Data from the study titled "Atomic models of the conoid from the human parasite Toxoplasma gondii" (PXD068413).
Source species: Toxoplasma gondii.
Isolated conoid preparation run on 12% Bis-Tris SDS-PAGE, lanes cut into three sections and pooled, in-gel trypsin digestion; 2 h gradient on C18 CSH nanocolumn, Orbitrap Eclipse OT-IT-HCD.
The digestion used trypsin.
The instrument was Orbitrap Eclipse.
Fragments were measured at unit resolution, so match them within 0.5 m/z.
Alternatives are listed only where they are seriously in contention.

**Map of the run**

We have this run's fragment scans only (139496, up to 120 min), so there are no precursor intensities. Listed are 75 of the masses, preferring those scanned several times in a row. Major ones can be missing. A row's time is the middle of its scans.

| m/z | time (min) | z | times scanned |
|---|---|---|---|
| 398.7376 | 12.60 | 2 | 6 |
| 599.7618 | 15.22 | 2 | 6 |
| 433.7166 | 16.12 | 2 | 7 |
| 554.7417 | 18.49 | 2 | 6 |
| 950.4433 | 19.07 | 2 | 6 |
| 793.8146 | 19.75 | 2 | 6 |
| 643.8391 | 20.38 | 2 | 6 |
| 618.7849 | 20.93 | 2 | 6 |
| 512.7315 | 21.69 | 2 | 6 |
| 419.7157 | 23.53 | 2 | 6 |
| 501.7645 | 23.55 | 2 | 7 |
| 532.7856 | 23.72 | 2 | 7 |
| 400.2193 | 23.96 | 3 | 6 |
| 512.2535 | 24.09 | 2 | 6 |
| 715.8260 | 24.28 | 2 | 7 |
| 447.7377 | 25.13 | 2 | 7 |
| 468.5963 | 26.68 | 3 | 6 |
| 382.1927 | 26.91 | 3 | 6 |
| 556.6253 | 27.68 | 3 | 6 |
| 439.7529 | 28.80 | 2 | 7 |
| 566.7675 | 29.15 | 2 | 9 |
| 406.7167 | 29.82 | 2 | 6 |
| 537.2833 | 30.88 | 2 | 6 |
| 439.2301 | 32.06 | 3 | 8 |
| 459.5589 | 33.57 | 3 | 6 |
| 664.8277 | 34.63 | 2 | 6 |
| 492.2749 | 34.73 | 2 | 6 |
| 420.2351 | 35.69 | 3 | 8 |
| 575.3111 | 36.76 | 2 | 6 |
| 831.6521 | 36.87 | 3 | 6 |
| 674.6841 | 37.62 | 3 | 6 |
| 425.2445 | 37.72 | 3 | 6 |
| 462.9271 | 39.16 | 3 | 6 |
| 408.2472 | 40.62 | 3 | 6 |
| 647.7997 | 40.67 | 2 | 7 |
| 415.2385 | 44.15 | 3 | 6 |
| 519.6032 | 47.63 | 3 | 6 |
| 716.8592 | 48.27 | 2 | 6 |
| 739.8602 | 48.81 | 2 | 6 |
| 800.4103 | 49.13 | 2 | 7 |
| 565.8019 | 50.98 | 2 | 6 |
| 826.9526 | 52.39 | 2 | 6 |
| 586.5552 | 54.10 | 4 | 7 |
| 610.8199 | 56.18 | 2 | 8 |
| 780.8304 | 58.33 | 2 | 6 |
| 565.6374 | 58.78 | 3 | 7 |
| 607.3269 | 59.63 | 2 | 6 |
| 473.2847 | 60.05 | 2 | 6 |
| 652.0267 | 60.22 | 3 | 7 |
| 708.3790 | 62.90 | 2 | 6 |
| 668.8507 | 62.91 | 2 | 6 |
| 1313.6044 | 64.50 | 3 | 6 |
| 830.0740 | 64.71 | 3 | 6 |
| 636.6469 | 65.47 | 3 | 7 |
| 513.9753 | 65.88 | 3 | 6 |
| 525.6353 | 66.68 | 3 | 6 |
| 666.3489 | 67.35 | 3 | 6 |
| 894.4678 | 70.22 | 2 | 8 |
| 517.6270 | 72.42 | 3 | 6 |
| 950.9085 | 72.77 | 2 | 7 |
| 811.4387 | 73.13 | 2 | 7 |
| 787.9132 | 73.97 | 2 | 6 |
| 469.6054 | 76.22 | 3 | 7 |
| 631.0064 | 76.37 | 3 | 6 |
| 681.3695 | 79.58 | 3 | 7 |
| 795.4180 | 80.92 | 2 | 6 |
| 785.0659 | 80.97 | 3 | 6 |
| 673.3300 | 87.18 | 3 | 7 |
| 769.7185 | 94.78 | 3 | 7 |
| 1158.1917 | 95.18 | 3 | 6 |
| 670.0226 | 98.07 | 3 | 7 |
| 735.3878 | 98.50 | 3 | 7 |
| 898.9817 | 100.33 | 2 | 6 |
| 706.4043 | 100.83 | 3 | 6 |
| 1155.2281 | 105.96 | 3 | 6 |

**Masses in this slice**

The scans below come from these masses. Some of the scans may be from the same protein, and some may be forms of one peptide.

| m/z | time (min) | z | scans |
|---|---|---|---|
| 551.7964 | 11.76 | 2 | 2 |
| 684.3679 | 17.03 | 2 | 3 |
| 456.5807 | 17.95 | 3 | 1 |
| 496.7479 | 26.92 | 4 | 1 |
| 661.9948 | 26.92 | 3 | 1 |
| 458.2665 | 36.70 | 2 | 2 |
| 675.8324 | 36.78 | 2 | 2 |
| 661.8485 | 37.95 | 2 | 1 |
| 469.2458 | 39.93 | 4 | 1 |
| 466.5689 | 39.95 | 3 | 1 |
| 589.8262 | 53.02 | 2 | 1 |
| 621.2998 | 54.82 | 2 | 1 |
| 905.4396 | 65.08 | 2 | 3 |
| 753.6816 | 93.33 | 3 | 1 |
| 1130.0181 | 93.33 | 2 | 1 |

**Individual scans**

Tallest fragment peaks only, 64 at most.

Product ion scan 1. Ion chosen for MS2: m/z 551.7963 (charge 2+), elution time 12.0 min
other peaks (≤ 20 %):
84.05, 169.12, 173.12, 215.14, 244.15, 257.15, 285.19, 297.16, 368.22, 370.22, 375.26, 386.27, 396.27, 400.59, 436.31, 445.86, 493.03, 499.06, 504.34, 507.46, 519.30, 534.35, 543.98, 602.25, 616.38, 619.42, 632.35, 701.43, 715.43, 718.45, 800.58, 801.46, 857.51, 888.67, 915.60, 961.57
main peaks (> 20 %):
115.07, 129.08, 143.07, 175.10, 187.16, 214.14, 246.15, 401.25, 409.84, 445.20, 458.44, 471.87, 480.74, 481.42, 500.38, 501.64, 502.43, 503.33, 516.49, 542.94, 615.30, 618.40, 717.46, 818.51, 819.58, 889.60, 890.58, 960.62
Peak identities:
| m/z | ion |
|---|---|
| 175.10 | y1 |
| 246.15 | y2 |
| 375.26 | y3 |
| 503.33 | y4 |
| 618.40 | y5 |
| 717.46 | y6 |
| 818.51 | y7 |
| 409.84 | y7++ |
| 889.60 | y8 |
| 445.20 | y8++ |
| 960.62 | y9 |
| 480.74 | y9++ |
| 516.49 | y10++ |
| 143.07 | b2 |
| 214.14 | b3 |
| 285.19 | b4 |
| 386.27 | b5 |
| 857.51 | b9 |
| 368.22 | b5-H2O |
| 115.07 | a2 |
| 257.15 | a4 |
| 542.94 | precursor-H2O++ |
| 504.34 | y4 isotope |
| 619.42 | y5 isotope |
| 718.45 | y6 isotope |
| 819.58 | y7 isotope |
| 890.58 | y8 isotope |
| 961.57 | y9 isotope |
Rank 1: AAAATVDKEAR (99%)
Source protein: Kinesin heavy chain, putative (TGME49_273560, A0A125YU28)

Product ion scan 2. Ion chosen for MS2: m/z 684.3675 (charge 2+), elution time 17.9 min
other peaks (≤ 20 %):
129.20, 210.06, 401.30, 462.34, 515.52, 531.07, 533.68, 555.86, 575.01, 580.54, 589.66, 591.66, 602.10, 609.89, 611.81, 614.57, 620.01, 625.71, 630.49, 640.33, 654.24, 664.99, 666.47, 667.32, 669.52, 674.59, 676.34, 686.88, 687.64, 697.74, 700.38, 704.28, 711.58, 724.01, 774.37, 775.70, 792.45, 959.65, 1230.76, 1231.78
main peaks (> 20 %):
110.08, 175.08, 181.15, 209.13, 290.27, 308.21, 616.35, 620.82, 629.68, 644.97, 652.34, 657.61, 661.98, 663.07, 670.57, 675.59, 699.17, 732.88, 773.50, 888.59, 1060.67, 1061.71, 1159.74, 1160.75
Peak identities:
| m/z | ion |
|---|---|
| 175.08 | y1 |
| 401.30 | y3 |
| 773.50 | y6 |
| 888.59 | y7 |
| 959.65 | y8 |
| 1060.67 | y9 |
| 531.07 | y9++ |
| 1159.74 | y10 |
| 580.54 | y10++ |
| 1230.76 | y11 |
| 209.13 | b2 |
| 308.21 | b3 |
| 290.27 | b3-H2O |
| 462.34 | b5-H2O |
| 181.15 | a2 |
| 675.59 | precursor-H2O++ |
| 774.37 | y6 isotope |
| 1160.75 | y10 isotope |
| 1231.78 | y11 isotope |
Rank 1: HAVTADKEDLIR (99%)
Source protein: Kinesin heavy chain, putative (TGME49_273560, A0A125YU28)

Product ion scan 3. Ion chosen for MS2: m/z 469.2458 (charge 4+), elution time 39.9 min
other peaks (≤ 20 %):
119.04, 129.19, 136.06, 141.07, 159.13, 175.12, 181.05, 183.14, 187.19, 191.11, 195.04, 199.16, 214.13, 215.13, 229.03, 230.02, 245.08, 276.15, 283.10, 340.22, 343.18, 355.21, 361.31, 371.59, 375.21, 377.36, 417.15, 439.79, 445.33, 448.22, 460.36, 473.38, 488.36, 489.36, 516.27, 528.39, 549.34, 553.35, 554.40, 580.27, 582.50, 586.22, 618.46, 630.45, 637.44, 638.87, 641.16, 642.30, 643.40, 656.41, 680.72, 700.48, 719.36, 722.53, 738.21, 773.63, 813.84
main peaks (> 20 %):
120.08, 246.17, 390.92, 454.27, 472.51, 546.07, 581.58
Peak identities:
| m/z | ion |
|---|---|
| 175.12 | y1 |
| 246.17 | y2 |
| 361.31 | y3 |
| 489.36 | y4 |
| 618.46 | y5 |
| 719.36 | y6 |
| 546.07 | y9++ |
| 680.72 | y11++ |
| 454.27 | y11+++ |
| 738.21 | y12++ |
| 773.63 | y13++ |
| 516.27 | y13+++ |
| 549.34 | y14+++ |
| 230.02 | b2 |
| 343.18 | y3-H2O |
Rank 1: TQVADLREELTEKDAR (99%)
Source protein: Kinesin heavy chain, putative (TGME49_273560, A0A125YU28)

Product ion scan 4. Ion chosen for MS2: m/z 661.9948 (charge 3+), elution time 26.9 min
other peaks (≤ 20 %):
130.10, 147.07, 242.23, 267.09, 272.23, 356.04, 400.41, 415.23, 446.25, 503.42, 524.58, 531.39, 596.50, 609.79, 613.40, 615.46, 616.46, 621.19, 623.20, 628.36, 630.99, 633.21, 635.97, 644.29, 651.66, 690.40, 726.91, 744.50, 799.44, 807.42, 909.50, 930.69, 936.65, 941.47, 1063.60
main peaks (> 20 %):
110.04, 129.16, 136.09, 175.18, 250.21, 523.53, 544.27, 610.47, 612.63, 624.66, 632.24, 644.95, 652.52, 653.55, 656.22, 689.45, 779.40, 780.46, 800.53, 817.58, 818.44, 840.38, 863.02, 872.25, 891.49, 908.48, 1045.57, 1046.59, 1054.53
Peak identities:
| m/z | ion |
|---|---|
| 175.18 | y1 |
| 531.39 | y4 |
| 632.24 | y5 |
| 689.45 | y6 |
| 817.58 | y7 |
| 930.69 | y8 |
| 621.19 | y10++ |
| 807.42 | y13++ |
| 872.25 | y14++ |
| 624.66 | y15+++ |
| 242.23 | b2 |
| 744.50 | b6 |
| 891.49 | b7 |
| 446.25 | b7++ |
| 1054.53 | b8 |
| 615.46 | b5 or y5-NH3 |
| 656.22 | precursor-H2O+++ |
| 136.09 | immonium Y |
| 633.21 | y5 isotope |
| 690.40 | y6 isotope |
| 818.44 | y7 isotope |
Rank 1: IKEEDEM[+15.9949]YLQGTEVKR (99%)
Source protein: Kinesin heavy chain, putative (TGME49_273560, A0A125YU28)

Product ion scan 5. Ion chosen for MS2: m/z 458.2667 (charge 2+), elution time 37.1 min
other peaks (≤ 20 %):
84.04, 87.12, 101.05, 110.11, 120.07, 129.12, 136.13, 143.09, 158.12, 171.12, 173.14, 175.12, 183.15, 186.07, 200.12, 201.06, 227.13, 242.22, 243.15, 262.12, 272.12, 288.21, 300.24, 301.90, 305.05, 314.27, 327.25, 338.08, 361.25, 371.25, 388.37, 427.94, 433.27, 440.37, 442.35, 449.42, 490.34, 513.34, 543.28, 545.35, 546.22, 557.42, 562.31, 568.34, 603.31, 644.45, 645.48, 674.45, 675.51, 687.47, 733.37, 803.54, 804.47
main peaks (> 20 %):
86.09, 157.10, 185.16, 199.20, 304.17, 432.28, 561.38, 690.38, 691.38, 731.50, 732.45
Peak identities:
| m/z | ion |
|---|---|
| 175.12 | y1 |
| 262.12 | y2 |
| 361.25 | y3 |
| 432.28 | y4 |
| 561.38 | y5 |
| 674.45 | y6 |
| 731.50 | y7 |
| 185.16 | b2 |
| 242.22 | b3 |
| 543.28 | y5-H2O |
| 157.10 | a2 |
| 327.25 | a4 |
| 449.42 | precursor-H2O++ |
| 86.09 | immonium L/I |
| 433.27 | y4 isotope |
| 562.31 | y5 isotope |
| 675.51 | y6 isotope |
| 732.45 | y7 isotope |
Rank 1: ALGLEAVSR (99%)
Source protein: Kinesin heavy chain, putative (TGME49_273560, A0A125YU28)

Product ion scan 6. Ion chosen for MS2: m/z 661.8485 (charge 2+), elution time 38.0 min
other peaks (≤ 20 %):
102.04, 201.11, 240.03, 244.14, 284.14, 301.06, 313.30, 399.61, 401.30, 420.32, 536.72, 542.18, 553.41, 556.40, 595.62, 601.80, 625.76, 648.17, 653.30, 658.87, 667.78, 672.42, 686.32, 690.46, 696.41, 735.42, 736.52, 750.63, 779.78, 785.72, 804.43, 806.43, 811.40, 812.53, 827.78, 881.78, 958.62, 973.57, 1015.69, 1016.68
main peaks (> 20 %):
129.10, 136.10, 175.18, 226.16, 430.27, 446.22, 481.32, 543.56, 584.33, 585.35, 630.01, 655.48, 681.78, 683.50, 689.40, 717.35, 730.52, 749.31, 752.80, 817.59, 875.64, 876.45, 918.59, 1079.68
Peak identities:
| m/z | ion |
|---|---|
| 175.18 | y1 |
| 401.30 | y3 |
| 543.56 | y5 |
| 804.43 | y7 |
| 875.64 | y8 |
| 1079.68 | y10 |
| 244.14 | b2 |
| 301.06 | b3 |
| 226.16 | b2-H2O |
| 284.14 | b3-NH3 |
| 430.27 | b4-H2O |
| 420.32 | a4 |
Rank 1: DKGFANM[+15.9949]AALIR (99%)
Source protein: Kinesin heavy chain, putative (TGME49_273560, A0A125YU28)

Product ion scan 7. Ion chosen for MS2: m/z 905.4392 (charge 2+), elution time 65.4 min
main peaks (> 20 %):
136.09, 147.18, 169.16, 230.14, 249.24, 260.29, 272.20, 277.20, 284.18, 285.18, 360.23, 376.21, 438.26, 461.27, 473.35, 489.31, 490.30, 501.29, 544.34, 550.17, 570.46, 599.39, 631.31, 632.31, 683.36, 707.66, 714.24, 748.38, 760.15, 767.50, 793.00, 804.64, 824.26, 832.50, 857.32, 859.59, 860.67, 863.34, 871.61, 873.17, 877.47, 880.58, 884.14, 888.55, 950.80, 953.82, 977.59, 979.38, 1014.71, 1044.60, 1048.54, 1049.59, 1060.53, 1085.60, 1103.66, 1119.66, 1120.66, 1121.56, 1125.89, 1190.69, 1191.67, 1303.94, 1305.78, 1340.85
Peak identities:
| m/z | ion |
|---|---|
| 147.18 | y1 |
| 260.29 | y2 |
| 489.31 | y4 |
| 748.38 | y6 |
| 863.34 | y7 |
| 977.59 | y8 |
| 1048.54 | y9 |
| 1119.66 | y10 |
| 1190.69 | y11 |
| 1303.94 | y12 |
| 767.50 | y14++ |
| 277.20 | b2 |
| 570.46 | y5-H2O |
| 360.23 | b3-H2O |
| 1044.60 | b10-H2O |
| 249.24 | a2 |
| 136.09 | immonium Y |
| 490.30 | y4 isotope |
| 1049.59 | y9 isotope |
| 1120.66 | y10 isotope |
| 1191.67 | y11 isotope |
Rank 1: LYTELAAANDC[+57.0215]VNDLK (99%)
Source protein: Kinesin heavy chain, putative (TGME49_273560, A0A125YU28)

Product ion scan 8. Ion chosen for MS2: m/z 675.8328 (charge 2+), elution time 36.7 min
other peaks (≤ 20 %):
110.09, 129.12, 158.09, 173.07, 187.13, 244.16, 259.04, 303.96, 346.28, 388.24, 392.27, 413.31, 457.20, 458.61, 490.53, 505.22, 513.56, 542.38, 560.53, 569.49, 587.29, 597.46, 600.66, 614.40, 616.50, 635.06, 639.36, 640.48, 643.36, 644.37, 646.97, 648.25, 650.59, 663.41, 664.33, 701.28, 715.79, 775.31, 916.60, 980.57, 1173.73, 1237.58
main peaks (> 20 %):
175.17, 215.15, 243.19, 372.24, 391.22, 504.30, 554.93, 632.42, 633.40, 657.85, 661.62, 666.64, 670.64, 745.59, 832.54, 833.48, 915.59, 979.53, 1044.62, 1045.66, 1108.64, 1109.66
Peak identities:
| m/z | ion |
|---|---|
| 175.17 | y1 |
| 391.22 | y3 |
| 504.30 | y4 |
| 632.42 | y5 |
| 745.59 | y6 |
| 832.54 | y7 |
| 979.53 | y8 |
| 490.53 | y8++ |
| 1108.64 | y9 |
| 554.93 | y9++ |
| 1237.58 | y10 |
| 243.19 | b2 |
| 372.24 | b3 |
| 614.40 | y5-H2O |
| 701.28 | b6-H2O |
| 215.15 | a2 |
| 666.64 | precursor-H2O++ |
| 392.27 | y3 isotope |
| 505.22 | y4 isotope |
| 633.40 | y5 isotope |
| 833.48 | y7 isotope |
| 980.57 | y8 isotope |
| 1109.66 | y9 isotope |
Rank 1: IEEM[+15.9949]SIQLSER (99%)
Source protein: Kinesin heavy chain, putative (TGME49_273560, A0A125YU28)

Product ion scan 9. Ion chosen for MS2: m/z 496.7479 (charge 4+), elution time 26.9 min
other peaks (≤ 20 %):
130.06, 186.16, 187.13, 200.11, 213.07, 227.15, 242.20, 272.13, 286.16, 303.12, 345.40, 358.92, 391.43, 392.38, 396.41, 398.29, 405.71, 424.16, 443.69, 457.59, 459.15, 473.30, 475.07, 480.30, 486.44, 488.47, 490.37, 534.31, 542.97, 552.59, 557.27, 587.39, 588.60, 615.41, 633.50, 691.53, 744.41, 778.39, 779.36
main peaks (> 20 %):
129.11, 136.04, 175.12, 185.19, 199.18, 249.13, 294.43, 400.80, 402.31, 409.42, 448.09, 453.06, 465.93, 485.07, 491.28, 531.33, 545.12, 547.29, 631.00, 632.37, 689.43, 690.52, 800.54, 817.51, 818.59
Same neutral mass as scan 4, in a different charge state and at about the same time. Shared peaks include scan 4's b2, b6, y1, y4, y5, y6 and y7.
Peak identities:
| m/z | ion |
|---|---|
| 175.12 | y1 |
| 303.12 | y2 |
| 402.31 | y3 |
| 531.33 | y4 |
| 632.37 | y5 |
| 689.43 | y6 |
| 345.40 | y6++ |
| 817.51 | y7 |
| 409.42 | y7++ |
| 465.93 | y8++ |
| 547.29 | y9++ |
| 242.20 | b2 |
| 744.41 | b6 |
| 286.16 | y2-NH3 |
| 615.41 | b5 or y5-NH3 |
| 136.04 | immonium Y |
| 690.52 | y6 isotope |
| 818.59 | y7 isotope |
Rank 1: IKEEDEM[+15.9949]YLQGTEVKR (99%)
Source protein: Kinesin heavy chain, putative (TGME49_273560, A0A125YU28)

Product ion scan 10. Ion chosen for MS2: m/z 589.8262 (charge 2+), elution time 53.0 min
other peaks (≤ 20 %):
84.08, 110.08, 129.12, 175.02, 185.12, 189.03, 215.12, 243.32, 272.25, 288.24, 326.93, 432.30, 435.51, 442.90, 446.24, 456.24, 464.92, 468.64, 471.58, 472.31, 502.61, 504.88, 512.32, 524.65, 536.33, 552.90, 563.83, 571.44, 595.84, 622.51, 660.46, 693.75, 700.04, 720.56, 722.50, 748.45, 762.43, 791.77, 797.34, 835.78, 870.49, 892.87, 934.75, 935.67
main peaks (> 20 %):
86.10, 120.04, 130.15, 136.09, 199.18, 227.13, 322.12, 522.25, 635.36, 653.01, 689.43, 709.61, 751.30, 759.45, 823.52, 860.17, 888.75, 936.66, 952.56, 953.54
Peak identities:
| m/z | ion |
|---|---|
| 175.02 | y1 |
| 322.12 | y2 |
| 522.25 | y4 |
| 635.36 | y5 |
| 722.50 | y6 |
| 823.52 | y7 |
| 952.56 | y8 |
| 227.13 | b2 |
| 199.18 | a2 |
| 953.54 | y8 isotope |
Rank 1: LLETSLSIM[+15.9949]R (99%)
Source protein: Kinesin heavy chain, putative (TGME49_273560, A0A125YU28)

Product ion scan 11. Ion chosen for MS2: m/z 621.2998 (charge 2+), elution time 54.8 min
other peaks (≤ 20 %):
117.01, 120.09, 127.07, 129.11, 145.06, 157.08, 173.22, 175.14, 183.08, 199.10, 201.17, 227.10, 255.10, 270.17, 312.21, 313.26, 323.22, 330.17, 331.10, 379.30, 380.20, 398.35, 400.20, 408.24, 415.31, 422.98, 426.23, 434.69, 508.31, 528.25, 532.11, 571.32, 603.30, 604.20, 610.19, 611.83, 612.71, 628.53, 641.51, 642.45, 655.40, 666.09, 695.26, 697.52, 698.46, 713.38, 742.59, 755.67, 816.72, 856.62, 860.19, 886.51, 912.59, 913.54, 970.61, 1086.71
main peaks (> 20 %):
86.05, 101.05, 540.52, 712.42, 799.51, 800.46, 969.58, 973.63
Peak identities:
| m/z | ion |
|---|---|
| 175.14 | y1 |
| 379.30 | y3 |
| 508.31 | y4 |
| 655.40 | y5 |
| 712.42 | y6 |
| 799.51 | y7 |
| 912.59 | y8 |
| 969.58 | y9 |
| 145.06 | b2 |
| 330.17 | b4 |
| 540.52 | y10-H2O++ |
| 127.07 | b2-H2O |
| 255.10 | b3-H2O |
| 312.21 | b4-H2O |
| 313.26 | b4-NH3 |
| 426.23 | b5-NH3 |
| 415.31 | a5 |
| 86.05 | immonium L/I |
| 120.09 | immonium F |
| 713.38 | y6 isotope |
| 800.46 | y7 isotope |
| 913.54 | y8 isotope |
| 970.61 | y9 isotope |
Rank 1: GSQGLSGFEGFR (99%)
Source protein: Kinesin heavy chain, putative (TGME49_273560, A0A125YU28)

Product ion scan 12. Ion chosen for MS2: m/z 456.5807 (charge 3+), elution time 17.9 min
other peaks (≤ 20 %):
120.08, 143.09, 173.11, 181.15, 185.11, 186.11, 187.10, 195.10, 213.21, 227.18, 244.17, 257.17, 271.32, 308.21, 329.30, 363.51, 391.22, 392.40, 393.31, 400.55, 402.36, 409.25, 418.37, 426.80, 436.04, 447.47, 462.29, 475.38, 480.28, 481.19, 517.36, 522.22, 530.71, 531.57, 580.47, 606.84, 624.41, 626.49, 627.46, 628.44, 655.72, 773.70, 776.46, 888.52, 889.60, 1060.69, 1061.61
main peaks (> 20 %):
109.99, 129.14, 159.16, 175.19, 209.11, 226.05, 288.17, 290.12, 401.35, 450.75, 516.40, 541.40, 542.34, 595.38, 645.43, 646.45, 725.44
Same neutral mass as scan 2, in a different charge state and at about the same time. The peaks in common include that scan's b2, b3, y1, y3, y7, y9 and y10++.
Peak identities:
| m/z | ion |
|---|---|
| 175.19 | y1 |
| 288.17 | y2 |
| 401.35 | y3 |
| 516.40 | y4 |
| 645.43 | y5 |
| 888.52 | y7 |
| 1060.69 | y9 |
| 580.47 | y10++ |
| 209.11 | b2 |
| 308.21 | b3 |
| 409.25 | b4 |
| 595.38 | b6 |
| 426.80 | b8++ |
| 627.46 | y5-H2O |
| 391.22 | b4-H2O |
| 462.29 | b5-H2O |
| 475.38 | b9-H2O++ |
| 181.15 | a2 |
| 480.28 | b5 or y8++ |
| 450.75 | precursor-H2O+++ |
| 109.99 | immonium H |
| 402.36 | y3 isotope |
| 517.36 | y4 isotope |
| 646.45 | y5 isotope |
Rank 1: HAVTADKEDLIR (99%)
Source protein: Kinesin heavy chain, putative (TGME49_273560, A0A125YU28)

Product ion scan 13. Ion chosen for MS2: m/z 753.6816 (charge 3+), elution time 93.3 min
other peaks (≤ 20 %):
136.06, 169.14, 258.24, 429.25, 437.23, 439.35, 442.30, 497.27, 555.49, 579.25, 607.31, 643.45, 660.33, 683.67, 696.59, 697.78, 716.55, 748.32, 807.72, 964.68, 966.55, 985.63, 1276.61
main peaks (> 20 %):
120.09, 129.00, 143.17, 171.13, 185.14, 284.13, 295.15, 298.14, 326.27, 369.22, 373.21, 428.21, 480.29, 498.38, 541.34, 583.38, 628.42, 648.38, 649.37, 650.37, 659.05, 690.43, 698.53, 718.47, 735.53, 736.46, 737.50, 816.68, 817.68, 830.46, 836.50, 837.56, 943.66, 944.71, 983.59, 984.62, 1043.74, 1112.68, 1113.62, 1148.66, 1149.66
Peak identities:
| m/z | ion |
|---|---|
| 480.29 | y4 |
| 648.38 | y6 |
| 735.53 | y7 |
| 836.50 | y8 |
| 983.59 | y9 |
| 1112.68 | y10 |
| 816.68 | y14++ |
| 171.13 | b2 |
| 428.21 | b5 |
| 541.34 | b6 |
| 628.42 | b7 |
| 1276.61 | b12 |
| 966.55 | y9-NH3 |
| 143.17 | a2 |
| 120.09 | immonium F |
| 837.56 | y8 isotope |
| 984.62 | y9 isotope |
| 1113.62 | y10 isotope |
Rank 1: GLAGELSPDC[+57.0215]FEFTSPADAFK (99%)
Source protein: Kinesin heavy chain, putative (TGME49_273560, A0A125YU28)

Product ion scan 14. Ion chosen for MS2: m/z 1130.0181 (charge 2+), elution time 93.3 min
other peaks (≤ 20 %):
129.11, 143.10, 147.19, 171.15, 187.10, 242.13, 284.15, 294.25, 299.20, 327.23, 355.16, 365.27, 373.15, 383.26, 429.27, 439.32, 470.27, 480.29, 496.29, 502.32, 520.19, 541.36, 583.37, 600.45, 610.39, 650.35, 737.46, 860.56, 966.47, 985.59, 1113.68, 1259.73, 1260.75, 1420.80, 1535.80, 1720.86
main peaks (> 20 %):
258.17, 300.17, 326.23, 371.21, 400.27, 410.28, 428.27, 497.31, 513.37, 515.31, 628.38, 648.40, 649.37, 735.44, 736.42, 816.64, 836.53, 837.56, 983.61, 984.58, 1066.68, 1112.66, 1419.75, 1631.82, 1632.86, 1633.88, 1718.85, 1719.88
Same neutral mass as scan 13, at another charge and at about the same time. Recurring here: that scan's b7, y4, y6, y7, y8, y9, y10 and y14++.
Peak identities:
| m/z | ion |
|---|---|
| 147.19 | y1 |
| 294.25 | y2 |
| 365.27 | y3 |
| 480.29 | y4 |
| 648.40 | y6 |
| 735.44 | y7 |
| 836.53 | y8 |
| 983.61 | y9 |
| 1112.66 | y10 |
| 1259.73 | y11 |
| 1419.75 | y12 |
| 1631.82 | y14 |
| 816.64 | y14++ |
| 1718.85 | y15 |
| 171.15 | b2 |
| 242.13 | b3 |
| 299.20 | b4 |
| 428.27 | b5 |
| 541.36 | b6 |
| 628.38 | b7 |
| 129.11 | y1-H2O |
| 966.47 | y9-NH3 |
| 410.28 | b5-H2O |
| 610.39 | b7-H2O |
| 143.10 | a2 |
| 400.27 | a5 |
| 513.37 | a6 |
| 600.45 | a7 |
| 736.42 | y7 isotope |
| 837.56 | y8 isotope |
| 984.58 | y9 isotope |
| 1113.68 | y10 isotope |
| 1260.75 | y11 isotope |
| 1420.80 | y12 isotope |
| 1632.86 | y14 isotope |
| 1719.88 | y15 isotope |
Rank 1: GLAGELSPDC[+57.0215]FEFTSPADAFK (99%)
Source protein: Kinesin heavy chain, putative (TGME49_273560, A0A125YU28)

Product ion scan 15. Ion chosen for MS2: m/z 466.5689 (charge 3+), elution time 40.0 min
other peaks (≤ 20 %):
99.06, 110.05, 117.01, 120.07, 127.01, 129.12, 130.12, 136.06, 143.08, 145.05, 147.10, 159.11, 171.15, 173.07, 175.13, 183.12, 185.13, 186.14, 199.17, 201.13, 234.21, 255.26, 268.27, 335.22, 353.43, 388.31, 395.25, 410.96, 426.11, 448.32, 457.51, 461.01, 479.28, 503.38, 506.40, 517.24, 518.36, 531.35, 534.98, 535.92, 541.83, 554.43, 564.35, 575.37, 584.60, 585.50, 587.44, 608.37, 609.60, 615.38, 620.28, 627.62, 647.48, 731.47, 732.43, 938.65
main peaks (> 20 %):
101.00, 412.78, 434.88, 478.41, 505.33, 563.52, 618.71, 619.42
Peak identities:
| m/z | ion |
|---|---|
| 175.13 | y1 |
| 268.27 | y4++ |
| 434.88 | y7++ |
| 534.98 | y9++ |
| 563.52 | y10++ |
| 627.62 | y11++ |
| 145.05 | b2 |
| 587.44 | b7 |
| 518.36 | y4-NH3 |
| 412.78 | y11-H2O+++ |
| 127.01 | b2-H2O |
| 117.01 | a2 |
| 478.41 | y3 or y8++ |
| 120.07 | immonium F |
Rank 1: GSQGLSGFEGFRR (99%)
Source protein: Kinesin heavy chain, putative (TGME49_273560, A0A125YU28)

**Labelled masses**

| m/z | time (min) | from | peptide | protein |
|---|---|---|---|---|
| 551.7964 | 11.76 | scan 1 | AAAATVDKEAR | Kinesin heavy chain, putative (A0A125YU28) |
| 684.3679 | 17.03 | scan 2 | HAVTADKEDLIR | Kinesin heavy chain, putative (A0A125YU28) |
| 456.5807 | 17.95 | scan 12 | HAVTADKEDLIR | Kinesin heavy chain, putative (A0A125YU28) |
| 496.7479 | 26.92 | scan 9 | IKEEDEM[+15.9949]YLQGTEVKR | Kinesin heavy chain, putative (A0A125YU28) |
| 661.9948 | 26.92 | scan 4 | IKEEDEM[+15.9949]YLQGTEVKR | Kinesin heavy chain, putative (A0A125YU28) |
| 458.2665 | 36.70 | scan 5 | ALGLEAVSR | Kinesin heavy chain, putative (A0A125YU28) |
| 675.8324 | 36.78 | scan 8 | IEEM[+15.9949]SIQLSER | Kinesin heavy chain, putative (A0A125YU28) |
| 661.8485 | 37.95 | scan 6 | DKGFANM[+15.9949]AALIR | Kinesin heavy chain, putative (A0A125YU28) |
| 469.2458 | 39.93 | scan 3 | TQVADLREELTEKDAR | Kinesin heavy chain, putative (A0A125YU28) |
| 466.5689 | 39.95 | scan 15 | GSQGLSGFEGFRR | Kinesin heavy chain, putative (A0A125YU28) |
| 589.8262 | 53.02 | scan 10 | LLETSLSIM[+15.9949]R | Kinesin heavy chain, putative (A0A125YU28) |
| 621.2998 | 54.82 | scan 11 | GSQGLSGFEGFR | Kinesin heavy chain, putative (A0A125YU28) |
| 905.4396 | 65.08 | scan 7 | LYTELAAANDC[+57.0215]VNDLK | Kinesin heavy chain, putative (A0A125YU28) |
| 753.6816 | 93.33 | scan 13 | GLAGELSPDC[+57.0215]FEFTSPADAFK | Kinesin heavy chain, putative (A0A125YU28) |
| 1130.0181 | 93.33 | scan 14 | GLAGELSPDC[+57.0215]FEFTSPADAFK | Kinesin heavy chain, putative (A0A125YU28) |

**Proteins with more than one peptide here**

- Scans 1, 2, 3, 4, 5, 6, 7, 8, 9, 10, 11, 12, 13, 14 and 15: 12 peptides of Kinesin heavy chain, putative (TGME49_273560, A0A125YU28). These scans cover residues 539-551, 715-725, 881-889, 1001-1021, 1071-1080, 1129-1144, 1246-1256, 1351-1366, 1385-1400, 1446-1457 and 1624-1635 of its 1641 residues.